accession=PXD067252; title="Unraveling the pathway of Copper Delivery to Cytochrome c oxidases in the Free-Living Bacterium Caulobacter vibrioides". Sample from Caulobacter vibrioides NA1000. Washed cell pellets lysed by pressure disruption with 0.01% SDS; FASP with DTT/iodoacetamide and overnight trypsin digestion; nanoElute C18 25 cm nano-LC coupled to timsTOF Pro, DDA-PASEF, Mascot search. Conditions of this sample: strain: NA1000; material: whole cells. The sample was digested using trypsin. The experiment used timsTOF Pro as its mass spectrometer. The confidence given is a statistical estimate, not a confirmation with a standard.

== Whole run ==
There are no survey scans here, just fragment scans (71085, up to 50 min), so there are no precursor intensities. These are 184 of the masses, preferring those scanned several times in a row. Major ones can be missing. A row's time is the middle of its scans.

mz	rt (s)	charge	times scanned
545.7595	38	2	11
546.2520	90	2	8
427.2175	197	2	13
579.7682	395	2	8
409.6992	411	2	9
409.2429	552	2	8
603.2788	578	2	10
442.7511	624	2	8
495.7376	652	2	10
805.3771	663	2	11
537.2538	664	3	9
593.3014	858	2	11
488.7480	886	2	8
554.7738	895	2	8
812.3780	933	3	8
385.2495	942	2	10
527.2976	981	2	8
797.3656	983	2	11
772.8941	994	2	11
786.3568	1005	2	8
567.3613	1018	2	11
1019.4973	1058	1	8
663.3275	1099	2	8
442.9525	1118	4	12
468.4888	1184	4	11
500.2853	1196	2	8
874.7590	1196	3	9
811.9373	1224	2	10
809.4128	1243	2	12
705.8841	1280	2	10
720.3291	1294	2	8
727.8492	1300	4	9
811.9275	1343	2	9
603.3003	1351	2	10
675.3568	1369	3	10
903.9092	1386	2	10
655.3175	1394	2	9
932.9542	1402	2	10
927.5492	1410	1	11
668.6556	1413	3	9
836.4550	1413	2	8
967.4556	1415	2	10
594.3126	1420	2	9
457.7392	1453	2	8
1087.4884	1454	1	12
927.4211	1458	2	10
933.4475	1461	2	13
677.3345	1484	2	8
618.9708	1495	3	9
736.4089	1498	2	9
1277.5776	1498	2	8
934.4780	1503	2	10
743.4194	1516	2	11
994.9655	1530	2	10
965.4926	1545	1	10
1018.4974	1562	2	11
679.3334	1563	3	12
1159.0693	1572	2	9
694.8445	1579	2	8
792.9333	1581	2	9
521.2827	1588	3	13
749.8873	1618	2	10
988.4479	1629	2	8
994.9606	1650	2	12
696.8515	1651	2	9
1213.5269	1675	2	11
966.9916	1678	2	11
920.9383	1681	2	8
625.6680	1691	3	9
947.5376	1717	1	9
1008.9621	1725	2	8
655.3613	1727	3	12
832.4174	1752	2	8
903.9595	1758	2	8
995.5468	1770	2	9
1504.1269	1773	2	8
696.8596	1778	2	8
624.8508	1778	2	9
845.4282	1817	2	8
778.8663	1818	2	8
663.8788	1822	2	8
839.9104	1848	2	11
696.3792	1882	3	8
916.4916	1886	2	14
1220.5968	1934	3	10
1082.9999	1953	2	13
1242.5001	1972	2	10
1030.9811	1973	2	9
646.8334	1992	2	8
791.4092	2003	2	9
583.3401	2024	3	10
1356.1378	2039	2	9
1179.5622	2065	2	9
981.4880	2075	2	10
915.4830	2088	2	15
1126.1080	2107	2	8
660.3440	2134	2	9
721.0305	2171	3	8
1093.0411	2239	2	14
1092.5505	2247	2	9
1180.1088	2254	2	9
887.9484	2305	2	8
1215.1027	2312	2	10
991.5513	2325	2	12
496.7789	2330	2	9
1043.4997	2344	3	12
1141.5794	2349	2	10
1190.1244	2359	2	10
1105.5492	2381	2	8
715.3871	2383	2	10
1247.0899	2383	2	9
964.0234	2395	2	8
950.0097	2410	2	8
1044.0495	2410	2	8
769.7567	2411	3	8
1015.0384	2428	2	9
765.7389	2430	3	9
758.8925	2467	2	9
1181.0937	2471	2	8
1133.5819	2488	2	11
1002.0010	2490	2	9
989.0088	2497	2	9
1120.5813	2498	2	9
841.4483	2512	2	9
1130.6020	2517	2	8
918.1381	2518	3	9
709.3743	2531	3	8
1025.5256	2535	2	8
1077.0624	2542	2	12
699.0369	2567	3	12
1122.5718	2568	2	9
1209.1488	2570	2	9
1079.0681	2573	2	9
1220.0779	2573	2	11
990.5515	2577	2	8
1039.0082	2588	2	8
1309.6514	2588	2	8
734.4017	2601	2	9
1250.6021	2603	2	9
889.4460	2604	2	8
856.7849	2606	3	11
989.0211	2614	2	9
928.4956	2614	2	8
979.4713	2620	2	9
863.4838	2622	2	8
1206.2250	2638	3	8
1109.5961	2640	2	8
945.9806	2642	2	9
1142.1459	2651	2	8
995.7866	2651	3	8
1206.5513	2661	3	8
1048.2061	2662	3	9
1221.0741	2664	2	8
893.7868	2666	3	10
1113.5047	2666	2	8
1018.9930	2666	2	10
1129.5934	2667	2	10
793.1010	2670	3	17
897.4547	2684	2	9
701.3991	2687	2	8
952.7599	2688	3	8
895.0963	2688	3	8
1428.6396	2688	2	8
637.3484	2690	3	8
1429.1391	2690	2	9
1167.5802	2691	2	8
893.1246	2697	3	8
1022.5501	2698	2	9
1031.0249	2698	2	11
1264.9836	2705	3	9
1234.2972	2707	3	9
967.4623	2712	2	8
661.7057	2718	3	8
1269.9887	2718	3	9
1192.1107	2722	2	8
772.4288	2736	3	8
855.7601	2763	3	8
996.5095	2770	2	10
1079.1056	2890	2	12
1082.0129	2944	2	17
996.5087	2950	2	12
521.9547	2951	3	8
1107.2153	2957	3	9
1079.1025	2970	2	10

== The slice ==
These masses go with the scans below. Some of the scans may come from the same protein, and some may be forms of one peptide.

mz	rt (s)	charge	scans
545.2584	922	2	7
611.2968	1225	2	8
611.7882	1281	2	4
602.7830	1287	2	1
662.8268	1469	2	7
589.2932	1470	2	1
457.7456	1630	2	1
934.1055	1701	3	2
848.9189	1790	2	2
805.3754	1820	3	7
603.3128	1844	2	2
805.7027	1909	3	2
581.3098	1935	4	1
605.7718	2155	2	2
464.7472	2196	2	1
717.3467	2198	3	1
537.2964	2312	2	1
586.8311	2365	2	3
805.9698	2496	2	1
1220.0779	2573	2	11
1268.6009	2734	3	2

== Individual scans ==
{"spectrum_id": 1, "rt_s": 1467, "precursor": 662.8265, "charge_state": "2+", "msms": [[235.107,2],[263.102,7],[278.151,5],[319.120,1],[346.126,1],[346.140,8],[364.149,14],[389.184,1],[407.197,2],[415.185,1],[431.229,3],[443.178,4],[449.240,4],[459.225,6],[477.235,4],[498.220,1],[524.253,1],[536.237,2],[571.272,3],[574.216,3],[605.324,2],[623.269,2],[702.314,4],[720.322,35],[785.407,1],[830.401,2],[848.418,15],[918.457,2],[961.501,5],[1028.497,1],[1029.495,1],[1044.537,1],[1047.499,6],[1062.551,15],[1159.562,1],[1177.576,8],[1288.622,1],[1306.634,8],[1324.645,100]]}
Annotated peaks: {"1324.645": "parent", "720.322": "y6", "848.418": "y7", "1062.551": "y9", "364.149": "b3", "1177.576": "y10", "346.140": "b3-H2O", "263.102": "b2", "459.225": "b4-H2O", "1047.499": "b9", "961.501": "y8", "278.151": "y2", "443.178": "int PSEE", "449.240": "a4", "702.314": "y6-H2O", "477.235": "b4", "574.216": "int PSEEM", "623.269": "y5", "235.107": "a2", "830.401": "y7-H2O", "605.324": "b5", "918.457": "b8", "536.237": "y4", "407.197": "y3", "1044.537": "y9-H2O", "1029.495": "b9-H2O", "1159.562": "y10-H2O", "346.126": "int SEE", "389.184": "y3-H2O", "524.253": "b9++"}
Likeliest peptide: FDTIKPSEEMK
Probability: 99%

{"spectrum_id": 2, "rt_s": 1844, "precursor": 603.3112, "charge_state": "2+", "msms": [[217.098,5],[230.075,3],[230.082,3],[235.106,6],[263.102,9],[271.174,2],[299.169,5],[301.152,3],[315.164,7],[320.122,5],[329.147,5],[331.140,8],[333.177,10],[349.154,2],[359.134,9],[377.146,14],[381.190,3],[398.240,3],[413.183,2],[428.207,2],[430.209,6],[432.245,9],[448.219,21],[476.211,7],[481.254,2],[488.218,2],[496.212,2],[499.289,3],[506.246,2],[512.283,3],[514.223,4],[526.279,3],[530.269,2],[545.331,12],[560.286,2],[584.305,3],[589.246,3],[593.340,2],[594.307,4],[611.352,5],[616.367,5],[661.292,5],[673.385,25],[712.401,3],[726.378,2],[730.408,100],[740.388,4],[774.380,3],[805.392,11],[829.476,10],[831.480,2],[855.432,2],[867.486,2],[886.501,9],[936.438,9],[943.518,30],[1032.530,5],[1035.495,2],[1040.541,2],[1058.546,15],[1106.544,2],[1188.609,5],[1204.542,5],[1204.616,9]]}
Annotated peaks: {"730.408": "y8", "943.518": "y11", "673.385": "y7", "448.219": "a5", "1058.546": "y12", "377.146": "b4", "545.331": "y5", "333.177": "y3", "829.476": "y9", "263.102": "b2", "432.245": "y4", "886.501": "y10", "359.134": "b4-H2O", "315.164": "y3-H2O", "476.211": "b5", "235.106": "a2", "299.169": "int GGAL", "320.122": "b3", "661.292": "b8", "329.147": "int DGGV", "616.367": "y6", "594.307": "parent-H2O++", "712.401": "y8-H2O", "774.380": "b9", "230.075": "int DGG", "1040.541": "y12-H2O", "855.432": "b10-H2O"}
Likeliest peptide: FDGGVGGALVEGK
Probability: 99%

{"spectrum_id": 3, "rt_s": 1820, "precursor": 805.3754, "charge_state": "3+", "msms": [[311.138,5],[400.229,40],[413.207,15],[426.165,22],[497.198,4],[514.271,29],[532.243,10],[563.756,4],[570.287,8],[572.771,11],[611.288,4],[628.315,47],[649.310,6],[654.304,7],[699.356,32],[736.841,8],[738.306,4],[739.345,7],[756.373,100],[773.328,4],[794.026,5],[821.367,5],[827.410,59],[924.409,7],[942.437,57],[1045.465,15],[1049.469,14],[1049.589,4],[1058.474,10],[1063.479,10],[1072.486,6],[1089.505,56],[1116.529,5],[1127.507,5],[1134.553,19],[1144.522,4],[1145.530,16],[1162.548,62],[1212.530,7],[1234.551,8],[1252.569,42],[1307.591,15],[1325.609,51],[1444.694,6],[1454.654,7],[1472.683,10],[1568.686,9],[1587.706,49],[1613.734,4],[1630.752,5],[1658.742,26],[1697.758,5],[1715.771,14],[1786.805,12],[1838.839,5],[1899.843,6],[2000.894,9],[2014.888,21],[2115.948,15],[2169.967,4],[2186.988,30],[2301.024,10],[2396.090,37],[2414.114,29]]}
Annotated peaks: {"756.373": "y7", "1162.548": "b10", "827.410": "y8", "942.437": "y9", "1089.505": "y10", "1325.609": "b11", "1587.706": "b13", "628.315": "y5", "1252.569": "y11", "400.229": "y3", "699.356": "y6", "2186.988": "y19", "2414.114": "parent", "514.271": "y4", "1658.742": "b14", "426.165": "int YFD", "2014.888": "b18", "1134.553": "a10", "1145.530": "b10-NH3", "1307.591": "b11-H2O", "1045.465": "b9-H2O", "2115.948": "y18", "1715.771": "b15", "1049.469": "y18-H2O++", "1786.805": "b16", "572.771": "b10-H2O++", "1472.683": "b12", "532.243": "b9++", "1063.479": "b9", "1058.474": "y18++", "2301.024": "y20", "1234.551": "y11-H2O", "736.841": "b12++", "739.345": "y7-NH3", "654.304": "b11-H2O++", "1072.486": "y10-NH3", "1838.839": "y16", "1697.758": "b15-H2O", "311.138": "int YF", "821.367": "b14-NH3++", "1630.752": "a14", "497.198": "int YFDA", "611.288": "y5-NH3", "2169.967": "y19-NH3"}
Likeliest peptide: LNANYDRDTVYFDAGANNPQR
Probability: 99%

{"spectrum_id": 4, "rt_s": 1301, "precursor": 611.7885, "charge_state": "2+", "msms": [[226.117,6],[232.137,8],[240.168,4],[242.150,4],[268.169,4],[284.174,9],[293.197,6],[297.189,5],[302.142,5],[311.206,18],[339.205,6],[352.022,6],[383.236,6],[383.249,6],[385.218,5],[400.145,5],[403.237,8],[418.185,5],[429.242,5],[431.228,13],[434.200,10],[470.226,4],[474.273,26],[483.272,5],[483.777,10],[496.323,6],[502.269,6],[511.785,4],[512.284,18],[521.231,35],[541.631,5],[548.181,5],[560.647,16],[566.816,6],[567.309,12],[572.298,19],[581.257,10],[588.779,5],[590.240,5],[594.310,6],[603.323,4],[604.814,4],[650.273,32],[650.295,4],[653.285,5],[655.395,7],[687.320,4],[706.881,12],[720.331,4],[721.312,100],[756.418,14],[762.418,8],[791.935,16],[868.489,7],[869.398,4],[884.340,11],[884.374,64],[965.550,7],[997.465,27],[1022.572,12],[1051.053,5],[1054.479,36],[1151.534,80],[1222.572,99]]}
Annotated peaks: {"721.312": "y7", "1222.572": "parent", "1151.534": "y11", "884.374": "y8", "1054.479": "y10", "521.231": "y5", "650.273": "y6", "997.465": "y9", "474.273": "a5", "311.206": "a4", "431.228": "int PGLY", "434.200": "y4", "232.137": "y2", "502.269": "b5", "226.117": "b3", "339.205": "b4"}
Likeliest peptide: APGLYAESSN[+0.9840]GR
Probability: 95%

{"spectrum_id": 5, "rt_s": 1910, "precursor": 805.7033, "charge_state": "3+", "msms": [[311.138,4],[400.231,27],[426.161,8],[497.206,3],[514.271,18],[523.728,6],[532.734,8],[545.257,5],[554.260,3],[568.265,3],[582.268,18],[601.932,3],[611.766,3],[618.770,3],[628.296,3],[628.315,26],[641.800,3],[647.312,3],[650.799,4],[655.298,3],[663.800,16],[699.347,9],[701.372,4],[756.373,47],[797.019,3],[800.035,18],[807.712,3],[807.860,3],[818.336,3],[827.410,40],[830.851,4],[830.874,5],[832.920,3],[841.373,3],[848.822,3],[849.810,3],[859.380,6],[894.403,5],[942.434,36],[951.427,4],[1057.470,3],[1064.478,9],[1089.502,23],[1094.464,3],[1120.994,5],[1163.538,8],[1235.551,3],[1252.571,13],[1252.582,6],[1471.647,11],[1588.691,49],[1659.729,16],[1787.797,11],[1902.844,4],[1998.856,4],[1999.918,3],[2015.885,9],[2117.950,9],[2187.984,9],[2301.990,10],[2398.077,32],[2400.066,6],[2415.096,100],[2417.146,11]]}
Against scan 3, this peptide measures about 0.98 Da heavier. The peaks in common include that scan's y4, y5, y6, y7, y8, y9, y10 and y11. Moved by the same mass, divided by the ion's charge: scan 3's b9 to 1064.478, b9++ to 532.734, b10 to 1163.538, b13 to 1588.691, b14 to 1659.729.
Annotated peaks: {"2415.096": "parent", "1588.691": "b13", "756.373": "y7", "827.410": "y8", "942.434": "y9", "400.231": "y3", "628.315": "y5", "1089.502": "y10", "582.268": "b10++", "800.035": "parent-NH3+++", "514.271": "y4", "663.800": "b11++", "1659.729": "b14", "1252.571": "y11", "1787.797": "b16", "2301.990": "y20", "699.347": "y6", "1064.478": "b9", "2015.885": "b18", "532.734": "b9++", "1163.538": "b10", "523.728": "b9-H2O++", "545.257": "y10++", "894.403": "b16++", "1120.994": "b20++", "1998.856": "b18-NH3", "951.427": "b17++", "311.138": "int YF", "655.298": "b11-NH3++", "497.206": "int YFDA", "1235.551": "y11-NH3"}
Likeliest peptide: LN[+0.9840]ANYDRDTVYFDAGANNPQR
Probability: 70%
Not ruled out: LNAN[+0.9840]YDRDTVYFDAGANNPQR (confidence 25%)

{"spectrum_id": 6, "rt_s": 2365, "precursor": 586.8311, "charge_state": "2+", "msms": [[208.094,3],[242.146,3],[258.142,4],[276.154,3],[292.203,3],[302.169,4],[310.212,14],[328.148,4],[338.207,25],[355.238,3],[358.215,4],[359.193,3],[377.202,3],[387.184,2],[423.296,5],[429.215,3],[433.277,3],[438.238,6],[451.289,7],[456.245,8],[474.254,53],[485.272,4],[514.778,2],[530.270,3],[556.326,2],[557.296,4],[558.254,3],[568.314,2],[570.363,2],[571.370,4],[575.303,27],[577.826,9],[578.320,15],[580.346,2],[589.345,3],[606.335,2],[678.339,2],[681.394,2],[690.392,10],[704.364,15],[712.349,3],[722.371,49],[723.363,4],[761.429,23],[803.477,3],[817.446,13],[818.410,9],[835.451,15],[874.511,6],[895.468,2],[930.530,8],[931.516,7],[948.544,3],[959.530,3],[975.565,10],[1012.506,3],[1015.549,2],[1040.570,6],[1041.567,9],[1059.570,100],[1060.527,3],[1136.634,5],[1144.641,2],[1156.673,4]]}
Annotated peaks: {"1059.570": "y9", "474.254": "y4", "722.371": "y6", "575.303": "y5", "338.207": "b3", "578.320": "parent-NH3++", "835.451": "y7", "704.364": "y6-H2O", "310.212": "a3", "817.446": "y7-H2O", "1041.567": "y9-H2O", "577.826": "parent-H2O++", "930.530": "y8-H2O", "456.245": "y4-H2O", "451.289": "b4", "931.516": "y8-NH3", "423.296": "a4", "328.148": "int PTE", "485.272": "int Q[-17.0265]LLF", "557.296": "y5-H2O", "258.142": "y2-H2O", "276.154": "y2", "359.193": "y3-H2O", "433.277": "b4-H2O", "377.202": "y3", "948.544": "y8", "208.094": "b2-NH3", "681.394": "b6-H2O", "580.346": "b5-H2O"}
Likeliest peptide: LQ[-17.0265]LLFTPTEK
Probability: 75%

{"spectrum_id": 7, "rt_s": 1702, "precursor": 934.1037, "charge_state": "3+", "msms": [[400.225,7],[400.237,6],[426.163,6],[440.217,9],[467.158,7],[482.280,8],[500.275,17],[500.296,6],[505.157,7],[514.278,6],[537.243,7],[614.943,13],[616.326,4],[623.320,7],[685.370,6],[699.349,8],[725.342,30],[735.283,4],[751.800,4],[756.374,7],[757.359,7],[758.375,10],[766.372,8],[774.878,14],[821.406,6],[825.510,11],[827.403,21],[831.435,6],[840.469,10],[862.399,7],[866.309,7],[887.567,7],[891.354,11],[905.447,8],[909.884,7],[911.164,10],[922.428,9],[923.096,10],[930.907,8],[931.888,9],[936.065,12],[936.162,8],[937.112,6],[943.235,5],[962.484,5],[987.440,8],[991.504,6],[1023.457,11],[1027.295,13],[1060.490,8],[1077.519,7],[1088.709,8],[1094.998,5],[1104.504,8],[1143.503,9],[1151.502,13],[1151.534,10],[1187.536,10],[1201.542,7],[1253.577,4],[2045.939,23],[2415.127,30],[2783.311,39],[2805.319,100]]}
Relative to scan 3, the neutral mass is about 386.18 Da heavier. Recurring here: scan 3's y3, y4, y6, y7 and y8. Moved by the same mass, divided by the ion's charge: scan 3's b9++ to 725.342 (b13++ here).
Annotated peaks: {"725.342": "b13++", "827.403": "y8", "500.275": "b5", "774.878": "b14++", "1060.490": "b10-NH3", "987.440": "b17++", "699.349": "y6", "482.280": "b5-H2O", "766.372": "b14-NH3++", "400.225": "y3", "862.399": "y15++", "756.374": "y7", "426.163": "int YFD", "685.370": "b7", "514.278": "y4", "962.484": "b9"}
Likeliest peptide: GSNKLNANYDRDTVYFDAGANNPQR
Probability: 90%

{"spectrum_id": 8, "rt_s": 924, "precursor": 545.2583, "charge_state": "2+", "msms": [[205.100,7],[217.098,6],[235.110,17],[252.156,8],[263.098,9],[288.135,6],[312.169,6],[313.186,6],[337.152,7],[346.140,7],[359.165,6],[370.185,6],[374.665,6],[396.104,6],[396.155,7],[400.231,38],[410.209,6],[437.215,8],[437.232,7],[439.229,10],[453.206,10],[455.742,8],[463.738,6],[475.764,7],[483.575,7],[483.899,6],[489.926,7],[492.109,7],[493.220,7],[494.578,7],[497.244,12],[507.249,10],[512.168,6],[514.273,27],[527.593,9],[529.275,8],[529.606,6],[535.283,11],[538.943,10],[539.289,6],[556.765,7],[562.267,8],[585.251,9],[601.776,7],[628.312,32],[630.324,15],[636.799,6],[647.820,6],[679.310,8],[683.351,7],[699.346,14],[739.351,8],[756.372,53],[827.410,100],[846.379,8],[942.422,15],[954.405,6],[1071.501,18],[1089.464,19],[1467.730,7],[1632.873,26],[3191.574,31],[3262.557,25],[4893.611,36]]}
Relative to scan 3, this peptide measures about 1324.60 Da lighter. Shared peaks include that scan's y3, y4, y5, y6, y7, y8 and y9. Shifted by that mass: that scan's b13 to 263.098 (b2 here).
Annotated peaks: {"827.410": "y8", "756.372": "y7", "400.231": "y3", "628.312": "y5", "514.273": "y4", "235.110": "a2", "942.422": "y9", "699.346": "y6", "497.244": "y4-NH3", "263.098": "b2", "739.351": "y7-NH3", "370.185": "y7-NH3++"}
Likeliest peptide: FDAGANNPQR
Probability: 99%

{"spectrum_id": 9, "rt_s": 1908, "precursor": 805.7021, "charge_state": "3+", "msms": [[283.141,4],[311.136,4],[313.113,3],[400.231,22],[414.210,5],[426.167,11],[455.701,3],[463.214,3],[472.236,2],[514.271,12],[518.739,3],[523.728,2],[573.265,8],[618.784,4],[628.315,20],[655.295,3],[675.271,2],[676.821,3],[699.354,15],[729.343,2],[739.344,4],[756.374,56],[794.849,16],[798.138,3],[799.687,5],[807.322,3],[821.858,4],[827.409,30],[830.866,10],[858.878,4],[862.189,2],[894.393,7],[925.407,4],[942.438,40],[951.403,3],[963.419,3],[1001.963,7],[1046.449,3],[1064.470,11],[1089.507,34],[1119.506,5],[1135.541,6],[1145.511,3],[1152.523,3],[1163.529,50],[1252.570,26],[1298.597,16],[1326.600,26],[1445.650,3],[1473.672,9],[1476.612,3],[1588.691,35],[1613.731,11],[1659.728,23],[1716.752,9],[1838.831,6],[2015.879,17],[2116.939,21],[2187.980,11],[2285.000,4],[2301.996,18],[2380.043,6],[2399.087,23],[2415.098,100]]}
Compared with scan 3, this peptide measures about 0.98 Da heavier. Recurring here: scan 3's y5, y6, y7, y8, y9, y10, y11 and y16. Shifted by that mass: scan 3's b9 to 1064.470, b10 to 1163.529, b11 to 1326.600, b12 to 1473.672, b13 to 1588.691.
Annotated peaks: {"2415.098": "parent", "756.374": "y7", "1163.529": "b10", "942.438": "y9", "1588.691": "b13", "1089.507": "y10", "827.409": "y8", "1252.570": "y11", "1326.600": "b11", "1659.728": "b14", "400.231": "y3", "628.315": "y5", "2301.996": "y20", "2015.879": "b18", "1298.597": "a11", "794.849": "b13++", "699.354": "y6", "514.271": "y4", "1064.470": "b9", "426.167": "int YFD", "1716.752": "b15", "1473.672": "b12", "573.265": "b10-H2O++", "894.393": "b16++", "1135.541": "a10", "1838.831": "y16", "414.210": "y8++", "739.344": "y7-NH3", "858.878": "b15++", "821.858": "b14-NH3++", "925.407": "y9-NH3", "2285.000": "y20-NH3", "463.214": "y9-NH3++", "655.295": "b11-NH3++", "1145.511": "b10-H2O", "963.419": "b8", "1046.449": "b9-H2O", "523.728": "b9-H2O++"}
Likeliest peptide: LN[+0.9840]ANYDRDTVYFDAGANNPQR
Probability: 55%
Not ruled out: LNAN[+0.9840]YDRDTVYFDAGANNPQR (confidence 30%)

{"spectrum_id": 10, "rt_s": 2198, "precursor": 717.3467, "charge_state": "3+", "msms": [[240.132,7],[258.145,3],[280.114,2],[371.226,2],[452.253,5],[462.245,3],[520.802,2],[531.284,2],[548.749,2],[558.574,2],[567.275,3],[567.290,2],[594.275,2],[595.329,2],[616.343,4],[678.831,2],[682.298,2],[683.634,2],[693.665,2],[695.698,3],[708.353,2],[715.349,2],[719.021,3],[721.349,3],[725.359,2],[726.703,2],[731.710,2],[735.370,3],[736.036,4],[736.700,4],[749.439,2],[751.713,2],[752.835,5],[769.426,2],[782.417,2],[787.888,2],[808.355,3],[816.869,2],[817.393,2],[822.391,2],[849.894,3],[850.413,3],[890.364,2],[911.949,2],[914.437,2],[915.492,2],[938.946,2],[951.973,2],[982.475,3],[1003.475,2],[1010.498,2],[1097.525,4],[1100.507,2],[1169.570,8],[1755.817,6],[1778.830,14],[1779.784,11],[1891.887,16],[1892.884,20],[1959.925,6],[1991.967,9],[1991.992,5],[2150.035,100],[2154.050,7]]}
Annotated peaks: {"2150.035": "parent", "1892.884": "y15", "1779.784": "y14", "1991.967": "y16", "1169.570": "b10", "240.132": "b3-H2O", "1755.817": "b15", "452.253": "y4", "752.835": "y12++", "258.145": "b3", "567.275": "y5", "849.894": "b14++", "808.355": "y13-NH3++", "693.665": "y17+++", "682.298": "y6", "548.749": "y9++", "371.226": "b4", "816.869": "y13++"}
Likeliest peptide: ASVLFQHRDDWIDN[+0.9840]GFTK
Probability: 99%

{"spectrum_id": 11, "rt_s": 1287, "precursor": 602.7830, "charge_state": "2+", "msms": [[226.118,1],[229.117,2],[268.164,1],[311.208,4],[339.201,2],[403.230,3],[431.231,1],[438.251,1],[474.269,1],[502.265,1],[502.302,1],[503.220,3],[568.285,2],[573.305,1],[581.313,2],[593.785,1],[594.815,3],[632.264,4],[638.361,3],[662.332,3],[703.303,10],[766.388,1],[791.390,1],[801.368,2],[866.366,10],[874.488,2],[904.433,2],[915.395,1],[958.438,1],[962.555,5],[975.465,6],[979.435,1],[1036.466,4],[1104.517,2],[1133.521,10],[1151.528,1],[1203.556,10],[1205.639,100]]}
Relative to scan 4, this peptide measures about 18.01 Da lighter. Recurring here: that scan's b3, b4 and b5. Shifted by that mass: scan 4's y5 to 503.220, y6 to 632.264, y7 to 703.303, y8 to 866.366, y9 to 979.435.
Annotated peaks: {"1133.521": "y11", "866.366": "y8", "703.303": "y7", "1036.466": "y10", "632.264": "y6", "311.208": "a4", "503.220": "y5", "339.201": "b4", "573.305": "b6", "474.269": "a5", "593.785": "parent-H2O++", "431.231": "int PGLY", "979.435": "y9", "502.265": "b5", "226.118": "b3", "268.164": "int PGL"}
Likeliest peptide: APGLYAESSN[-17.0265]GR
Probability: 70%

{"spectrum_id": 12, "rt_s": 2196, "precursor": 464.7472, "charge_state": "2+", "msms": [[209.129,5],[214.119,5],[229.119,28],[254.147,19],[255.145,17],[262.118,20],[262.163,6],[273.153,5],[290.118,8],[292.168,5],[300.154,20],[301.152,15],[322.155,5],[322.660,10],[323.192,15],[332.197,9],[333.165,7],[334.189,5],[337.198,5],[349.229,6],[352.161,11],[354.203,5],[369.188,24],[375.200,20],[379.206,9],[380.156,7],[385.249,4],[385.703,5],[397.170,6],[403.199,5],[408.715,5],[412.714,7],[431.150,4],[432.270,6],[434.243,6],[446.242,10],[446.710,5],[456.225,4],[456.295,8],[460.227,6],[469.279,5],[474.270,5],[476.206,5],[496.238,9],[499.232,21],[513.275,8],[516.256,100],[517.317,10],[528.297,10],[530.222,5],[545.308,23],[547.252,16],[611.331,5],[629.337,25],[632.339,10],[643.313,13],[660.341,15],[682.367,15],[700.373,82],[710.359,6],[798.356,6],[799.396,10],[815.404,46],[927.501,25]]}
Annotated peaks: {"516.256": "y4", "700.373": "y6", "815.404": "y7", "229.119": "b2", "629.337": "y5", "369.188": "y3", "499.232": "y4-NH3", "375.200": "int LFN", "262.118": "int FN", "300.154": "b3", "255.145": "y2", "352.161": "y3-NH3", "446.242": "int ALFN", "332.197": "int ALF", "214.119": "int NV", "474.270": "int LFNV"}
Likeliest peptide: LDALFNVH
Probability: 99%

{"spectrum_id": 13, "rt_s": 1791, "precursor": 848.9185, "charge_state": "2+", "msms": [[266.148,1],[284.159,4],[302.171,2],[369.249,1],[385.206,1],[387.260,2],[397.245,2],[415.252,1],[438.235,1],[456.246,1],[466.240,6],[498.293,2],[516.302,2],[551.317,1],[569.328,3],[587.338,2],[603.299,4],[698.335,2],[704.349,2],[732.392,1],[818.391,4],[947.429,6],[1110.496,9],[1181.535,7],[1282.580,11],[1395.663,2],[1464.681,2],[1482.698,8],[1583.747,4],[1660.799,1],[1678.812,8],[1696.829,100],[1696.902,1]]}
Annotated peaks: {"1696.829": "parent", "1282.580": "y11", "1110.496": "y9", "1482.698": "y13", "1181.535": "y10", "947.429": "y8", "466.240": "y4", "818.391": "y7", "284.159": "b3-H2O", "1583.747": "y14", "603.299": "y5", "569.328": "b6-H2O", "1395.663": "y12", "397.245": "b4-H2O", "704.349": "y6", "698.335": "y12++", "387.260": "a4", "302.171": "b3", "587.338": "b6", "498.293": "b5-H2O", "516.302": "b5", "1464.681": "y13-H2O", "732.392": "b7-H2O", "415.252": "b4"}
Likeliest peptide: LTSITAYENTHGFSR
Probability: 99%

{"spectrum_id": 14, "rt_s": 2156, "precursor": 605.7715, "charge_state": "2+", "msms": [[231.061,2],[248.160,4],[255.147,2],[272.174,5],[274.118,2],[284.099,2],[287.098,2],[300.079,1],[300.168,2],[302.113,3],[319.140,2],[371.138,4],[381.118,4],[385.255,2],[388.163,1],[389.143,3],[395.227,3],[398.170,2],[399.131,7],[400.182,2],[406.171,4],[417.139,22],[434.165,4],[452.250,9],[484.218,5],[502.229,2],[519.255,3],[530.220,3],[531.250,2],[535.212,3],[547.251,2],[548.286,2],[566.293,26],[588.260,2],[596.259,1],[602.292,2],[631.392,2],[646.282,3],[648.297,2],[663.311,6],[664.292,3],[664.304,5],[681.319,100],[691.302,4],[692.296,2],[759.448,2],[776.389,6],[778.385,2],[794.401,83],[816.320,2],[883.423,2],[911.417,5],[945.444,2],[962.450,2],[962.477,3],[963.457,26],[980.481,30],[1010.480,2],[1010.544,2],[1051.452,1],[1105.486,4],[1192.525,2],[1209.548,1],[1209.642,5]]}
Annotated peaks: {"681.319": "y6", "794.401": "y7", "980.481": "y8", "566.293": "y5", "963.457": "y8-NH3", "417.139": "b3", "452.250": "y4", "399.131": "b3-H2O", "776.389": "y7-H2O", "663.311": "y6-H2O", "272.174": "int WI-CO", "248.160": "y2", "434.165": "int DNGF", "664.292": "y6-NH3", "389.143": "a3", "962.477": "y8-H2O", "530.220": "b4", "302.113": "int DW", "395.227": "y3", "274.118": "int DW-CO", "287.098": "int DNG", "300.168": "int WI", "502.229": "a4", "548.286": "y5-H2O", "400.182": "int IDNG", "319.140": "int NGF", "231.061": "b2", "816.320": "b7"}
Likeliest peptide: DDWIDNGFTK
Probability: 99%

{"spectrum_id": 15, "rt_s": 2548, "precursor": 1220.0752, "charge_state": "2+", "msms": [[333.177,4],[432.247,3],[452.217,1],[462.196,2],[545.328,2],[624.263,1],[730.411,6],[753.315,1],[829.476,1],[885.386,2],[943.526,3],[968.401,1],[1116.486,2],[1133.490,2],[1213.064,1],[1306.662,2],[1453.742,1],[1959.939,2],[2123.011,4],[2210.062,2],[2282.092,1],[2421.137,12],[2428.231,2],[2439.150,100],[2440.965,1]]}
Against scan 2, this peptide measures about 1233.53 Da heavier. Recurring here: scan 2's y3, y4, y5, y8, y9 and y11.
Annotated peaks: {"2439.150": "parent", "730.411": "y8", "333.177": "y3", "2123.011": "y21", "943.526": "y11", "432.247": "y4", "545.328": "y5", "2210.062": "y22", "1959.939": "y20", "1133.490": "b11", "885.386": "b9", "1306.662": "y14", "462.196": "b5-H2O", "1453.742": "y15", "829.476": "y9", "624.263": "b7", "753.315": "b8-H2O", "968.401": "b10-H2O"}
Likeliest peptide: ASASYGSFNTFTFDGGVGGALVEGK
Probability: 99%

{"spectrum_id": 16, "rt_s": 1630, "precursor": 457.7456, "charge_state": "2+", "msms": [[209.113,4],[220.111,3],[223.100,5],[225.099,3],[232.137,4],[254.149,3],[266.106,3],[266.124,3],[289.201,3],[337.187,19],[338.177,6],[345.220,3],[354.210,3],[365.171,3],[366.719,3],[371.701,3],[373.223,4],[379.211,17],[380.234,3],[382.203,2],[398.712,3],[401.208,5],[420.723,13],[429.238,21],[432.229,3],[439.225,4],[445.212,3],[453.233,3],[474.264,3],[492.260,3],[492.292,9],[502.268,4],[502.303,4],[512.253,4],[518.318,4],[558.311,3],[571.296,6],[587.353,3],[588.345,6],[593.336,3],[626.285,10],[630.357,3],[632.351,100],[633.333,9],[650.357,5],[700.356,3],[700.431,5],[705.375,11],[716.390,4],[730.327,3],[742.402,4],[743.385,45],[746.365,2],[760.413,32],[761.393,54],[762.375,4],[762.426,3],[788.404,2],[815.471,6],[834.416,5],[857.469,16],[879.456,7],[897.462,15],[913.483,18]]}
Annotated peaks: no ion series assigned
Likeliest peptide: no confident match

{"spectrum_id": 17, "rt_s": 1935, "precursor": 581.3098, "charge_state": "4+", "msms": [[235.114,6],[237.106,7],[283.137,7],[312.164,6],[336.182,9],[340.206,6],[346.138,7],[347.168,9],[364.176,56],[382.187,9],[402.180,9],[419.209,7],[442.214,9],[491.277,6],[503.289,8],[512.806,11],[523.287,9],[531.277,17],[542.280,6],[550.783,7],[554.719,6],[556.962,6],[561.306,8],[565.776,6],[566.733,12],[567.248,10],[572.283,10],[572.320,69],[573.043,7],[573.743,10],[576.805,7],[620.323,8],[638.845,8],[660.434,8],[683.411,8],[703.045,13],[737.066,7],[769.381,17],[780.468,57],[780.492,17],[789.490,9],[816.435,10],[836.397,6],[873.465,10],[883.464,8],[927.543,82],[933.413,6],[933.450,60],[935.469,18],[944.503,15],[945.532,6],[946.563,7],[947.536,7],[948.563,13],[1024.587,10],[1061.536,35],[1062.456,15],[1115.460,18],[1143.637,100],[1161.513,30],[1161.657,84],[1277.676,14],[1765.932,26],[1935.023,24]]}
Annotated peaks: {"933.450": "y8", "1061.536": "y9", "1935.023": "y17", "769.381": "y13++", "531.277": "y9++", "703.045": "y19+++", "620.323": "y5", "576.805": "parent-H2O++++", "836.397": "y7", "491.277": "y4"}
Likeliest peptide: NTTAGIVKFDTIKPSEEMKGR
Probability: 90%

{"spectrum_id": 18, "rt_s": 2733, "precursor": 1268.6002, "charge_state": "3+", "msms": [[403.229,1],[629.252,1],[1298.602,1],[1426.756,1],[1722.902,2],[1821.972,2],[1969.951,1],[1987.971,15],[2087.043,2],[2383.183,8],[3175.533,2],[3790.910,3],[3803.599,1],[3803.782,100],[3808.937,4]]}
Annotated peaks: {"3803.782": "parent", "3175.533": "y28", "403.229": "y3", "629.252": "b7", "1298.602": "b14"}
Likeliest peptide: GDIDGGNPTGPGFIPFQSDTQDGIKDLDQWTQEVR
Probability: 60%

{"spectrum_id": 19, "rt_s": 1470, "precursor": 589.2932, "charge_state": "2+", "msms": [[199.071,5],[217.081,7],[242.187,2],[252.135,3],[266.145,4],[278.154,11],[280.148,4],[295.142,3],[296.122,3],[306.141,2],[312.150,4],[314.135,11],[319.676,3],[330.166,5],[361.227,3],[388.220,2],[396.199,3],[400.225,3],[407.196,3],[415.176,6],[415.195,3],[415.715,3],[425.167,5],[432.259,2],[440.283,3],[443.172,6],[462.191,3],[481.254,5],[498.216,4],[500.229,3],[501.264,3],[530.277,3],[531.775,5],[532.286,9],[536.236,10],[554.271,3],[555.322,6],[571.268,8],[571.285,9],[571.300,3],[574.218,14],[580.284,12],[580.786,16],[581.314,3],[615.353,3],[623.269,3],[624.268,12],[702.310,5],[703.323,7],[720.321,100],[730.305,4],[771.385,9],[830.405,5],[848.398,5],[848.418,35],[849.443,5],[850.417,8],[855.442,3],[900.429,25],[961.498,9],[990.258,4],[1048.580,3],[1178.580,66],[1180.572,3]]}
Relative to scan 1, this peptide measures about 147.07 Da lighter. Recurring here: scan 1's y2, y3, y4, y5, y6, y7 and y8. Moved by the same mass: scan 1's b3 to 217.081 (b2 here), b4 to 330.166 (b3 here), b8 to 771.385 (b7 here), b9 to 900.429 (b8 here).
Annotated peaks: {"720.321": "y6", "848.418": "y7", "900.429": "b8", "580.786": "parent-NH3++", "574.218": "int PSEEM", "580.284": "parent-H2O++", "278.154": "y2", "314.135": "int PSE", "536.236": "y4", "961.498": "y8", "771.385": "b7", "217.081": "b2", "531.775": "y9++", "830.405": "y7-H2O", "330.166": "b3", "199.071": "b2-H2O", "702.310": "y6-H2O", "481.254": "y8++", "312.150": "b3-H2O", "407.196": "y3", "296.122": "int PSE-H2O", "440.283": "int TIKP", "623.269": "y5", "242.187": "int IK"}
Likeliest peptide: DTIKPSEEMK
Probability: 99%

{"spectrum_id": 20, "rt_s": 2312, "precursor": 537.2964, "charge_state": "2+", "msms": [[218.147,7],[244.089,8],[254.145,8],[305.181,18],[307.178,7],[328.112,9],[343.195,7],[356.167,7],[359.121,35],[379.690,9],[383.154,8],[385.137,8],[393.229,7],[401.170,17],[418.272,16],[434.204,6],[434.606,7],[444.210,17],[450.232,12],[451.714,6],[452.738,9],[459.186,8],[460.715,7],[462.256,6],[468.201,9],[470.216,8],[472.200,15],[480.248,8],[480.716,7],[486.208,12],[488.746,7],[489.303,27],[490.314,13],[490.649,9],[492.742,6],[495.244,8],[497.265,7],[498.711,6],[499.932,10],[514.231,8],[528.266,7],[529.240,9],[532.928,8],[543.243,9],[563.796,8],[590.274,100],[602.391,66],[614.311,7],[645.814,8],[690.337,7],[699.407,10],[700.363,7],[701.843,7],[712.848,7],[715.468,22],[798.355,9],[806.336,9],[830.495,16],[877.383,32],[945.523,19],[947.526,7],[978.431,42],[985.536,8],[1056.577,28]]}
Annotated peaks: {"602.391": "y6", "359.121": "b4", "489.303": "y5", "715.468": "y7", "945.523": "y9", "305.181": "y3", "444.210": "a5", "418.272": "y4", "830.495": "y8", "472.200": "b5", "985.536": "y10-NH3", "244.089": "b3", "218.147": "y2", "343.195": "int ALSA"}
Likeliest peptide: AGDDILALSAK
Probability: 99%

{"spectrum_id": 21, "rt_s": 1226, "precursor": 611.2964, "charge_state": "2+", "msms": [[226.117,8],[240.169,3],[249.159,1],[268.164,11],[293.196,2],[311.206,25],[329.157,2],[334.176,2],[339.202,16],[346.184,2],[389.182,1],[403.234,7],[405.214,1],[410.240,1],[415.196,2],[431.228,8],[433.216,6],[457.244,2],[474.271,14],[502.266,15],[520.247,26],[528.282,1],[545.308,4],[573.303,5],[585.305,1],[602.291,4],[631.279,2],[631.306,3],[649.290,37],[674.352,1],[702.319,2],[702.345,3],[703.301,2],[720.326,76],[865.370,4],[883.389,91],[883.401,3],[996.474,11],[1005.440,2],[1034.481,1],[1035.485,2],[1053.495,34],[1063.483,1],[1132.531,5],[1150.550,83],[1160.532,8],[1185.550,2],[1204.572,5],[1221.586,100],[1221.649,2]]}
Against scan 4, this peptide measures about 0.98 Da lighter. Shared peaks include that scan's b3, b4 and b5. Shifted by that mass: that scan's y4 to 433.216, y5 to 520.247, y6 to 649.290, y7 to 720.326, y8 to 883.389.
Annotated peaks: {"1221.586": "parent", "883.389": "y8", "1150.550": "y11", "720.326": "y7", "649.290": "y6", "1053.495": "y10", "520.247": "y5", "311.206": "a4", "339.202": "b4", "502.266": "b5", "474.271": "a5", "996.474": "y9", "268.164": "int PGL", "226.117": "b3", "431.228": "int PGLY", "433.216": "y4", "573.303": "b6", "1132.531": "y11-H2O", "545.308": "a6", "602.291": "parent-H2O++", "702.345": "b7", "631.306": "int PGLYAE", "1035.485": "y10-H2O", "334.176": "int GLY", "631.279": "y6-H2O", "346.184": "y3", "329.157": "y3-NH3", "703.301": "y7-NH3", "702.319": "y7-H2O", "674.352": "a7", "405.214": "int GLYA"}
Likeliest peptide: APGLYAESSNGR
Probability: 99%

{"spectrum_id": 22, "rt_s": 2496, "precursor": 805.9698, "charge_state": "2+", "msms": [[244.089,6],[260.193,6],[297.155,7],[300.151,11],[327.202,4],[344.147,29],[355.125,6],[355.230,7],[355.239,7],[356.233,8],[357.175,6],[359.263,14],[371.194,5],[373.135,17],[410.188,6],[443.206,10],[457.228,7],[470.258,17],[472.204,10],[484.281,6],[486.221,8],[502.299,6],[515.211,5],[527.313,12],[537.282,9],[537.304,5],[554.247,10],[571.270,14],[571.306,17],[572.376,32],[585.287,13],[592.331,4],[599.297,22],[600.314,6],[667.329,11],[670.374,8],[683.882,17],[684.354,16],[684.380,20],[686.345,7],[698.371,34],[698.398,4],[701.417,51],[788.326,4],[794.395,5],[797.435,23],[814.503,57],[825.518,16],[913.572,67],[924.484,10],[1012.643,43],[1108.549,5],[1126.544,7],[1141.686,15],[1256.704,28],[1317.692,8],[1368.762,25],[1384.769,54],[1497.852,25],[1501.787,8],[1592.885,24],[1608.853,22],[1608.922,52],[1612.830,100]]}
Annotated peaks: {"913.572": "y8", "814.503": "y7", "1384.769": "y12", "701.417": "y6", "1012.643": "y9", "698.371": "b6", "572.376": "y5", "344.147": "int DEV", "1256.704": "y11", "1497.852": "y13", "797.435": "b7", "599.297": "b5", "684.380": "y6-NH3", "373.135": "int QDE", "683.882": "y12-H2O++", "470.258": "b4", "571.306": "a5", "1141.686": "y10", "359.263": "y3", "472.204": "int QDEV", "486.221": "int IQDE", "670.374": "a6", "355.230": "b3", "357.175": "int IQD", "260.193": "y2", "355.125": "int QDE-H2O"}
Likeliest peptide: IIQDEVVLENVVLK
Probability: 99%

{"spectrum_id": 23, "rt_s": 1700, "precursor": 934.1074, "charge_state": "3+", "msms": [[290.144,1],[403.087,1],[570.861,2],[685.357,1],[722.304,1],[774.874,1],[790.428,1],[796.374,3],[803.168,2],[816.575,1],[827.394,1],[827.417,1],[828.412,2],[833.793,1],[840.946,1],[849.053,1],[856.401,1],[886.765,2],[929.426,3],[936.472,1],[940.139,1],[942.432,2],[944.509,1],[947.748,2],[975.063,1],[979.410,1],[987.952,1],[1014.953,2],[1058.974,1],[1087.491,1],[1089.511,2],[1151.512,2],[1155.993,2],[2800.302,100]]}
Same precursor as scan 7 and at about the same time. Recurring here: scan 7's b7, b14++ and y8.
Annotated peaks: {"2800.302": "parent", "942.432": "y9", "1089.511": "y10", "856.401": "b15++", "774.874": "b14++", "827.417": "y8", "685.357": "b7"}
Likeliest peptide: GSNKLNANYDRDTVYFDAGANNPQR
Probability: 60%

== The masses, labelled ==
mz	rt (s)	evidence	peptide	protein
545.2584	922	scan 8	FDAGANNPQR	TonB-dependent receptor (A0A0H3C9P0)
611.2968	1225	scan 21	APGLYAESSNGR	TonB-dependent receptor (A0A0H3C9P0)
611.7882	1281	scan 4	APGLYAESSN[+0.9840]GR	TonB-dependent receptor (A0A0H3C9P0)
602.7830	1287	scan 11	APGLYAESSN[-17.0265]GR (uncertain)	TonB-dependent receptor (A0A0H3C9P0), if the peptide is right
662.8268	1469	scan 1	FDTIKPSEEMK	TonB-dependent receptor (A0A0H3C9P0)
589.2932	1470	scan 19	DTIKPSEEMK	TonB-dependent receptor (A0A0H3C9P0)
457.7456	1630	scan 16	unlabelled	-
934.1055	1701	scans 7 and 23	GSNKLNANYDRDTVYFDAGANNPQR	TonB-dependent receptor (A0A0H3C9P0)
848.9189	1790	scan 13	LTSITAYENTHGFSR	TonB-dependent receptor (A0A0H3C9P0)
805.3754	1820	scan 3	LNANYDRDTVYFDAGANNPQR	TonB-dependent receptor (A0A0H3C9P0)
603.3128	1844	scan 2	FDGGVGGALVEGK	TonB-dependent receptor (A0A0H3C9P0)
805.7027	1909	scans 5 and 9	LN[+0.9840]ANYDRDTVYFDAGANNPQR (site uncertain)	TonB-dependent receptor (A0A0H3C9P0)
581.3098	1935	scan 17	NTTAGIVKFDTIKPSEEMKGR	TonB-dependent receptor (A0A0H3C9P0)
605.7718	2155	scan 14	DDWIDNGFTK	TonB-dependent receptor (A0A0H3C9P0)
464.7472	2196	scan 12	LDALFNVH	TonB-dependent receptor (A0A0H3C9P0)
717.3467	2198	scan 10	ASVLFQHRDDWIDN[+0.9840]GFTK	TonB-dependent receptor (A0A0H3C9P0)
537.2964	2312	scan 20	AGDDILALSAK	TonB-dependent receptor (A0A0H3C9P0)
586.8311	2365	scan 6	LQ[-17.0265]LLFTPTEK (uncertain)	TonB-dependent receptor (A0A0H3C9P0), if the peptide is right
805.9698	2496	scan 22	IIQDEVVLENVVLK	TonB-dependent receptor (A0A0H3C9P0)
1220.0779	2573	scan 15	ASASYGSFNTFTFDGGVGGALVEGK	TonB-dependent receptor (A0A0H3C9P0)
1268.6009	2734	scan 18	GDIDGGNPTGPGFIPFQSDTQDGIKDLDQWTQEVR (uncertain)	TonB-dependent receptor (A0A0H3C9P0), if the peptide is right

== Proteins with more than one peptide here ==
- Scans 1, 2, 3, 4, 5, 7, 8, 9, 10, 12, 13, 14, 15, 17, 19, 20, 21 and 22: 15 peptides of TonB-dependent receptor (CCNA_02048, A0A0H3C9P0). These scans cover residues 73-95, 120-133, 157-202, 207-224, 249-256, 275-299 and 318-332 of its 726 residues. Scans 6, 11, 18 and 23 may belong here too.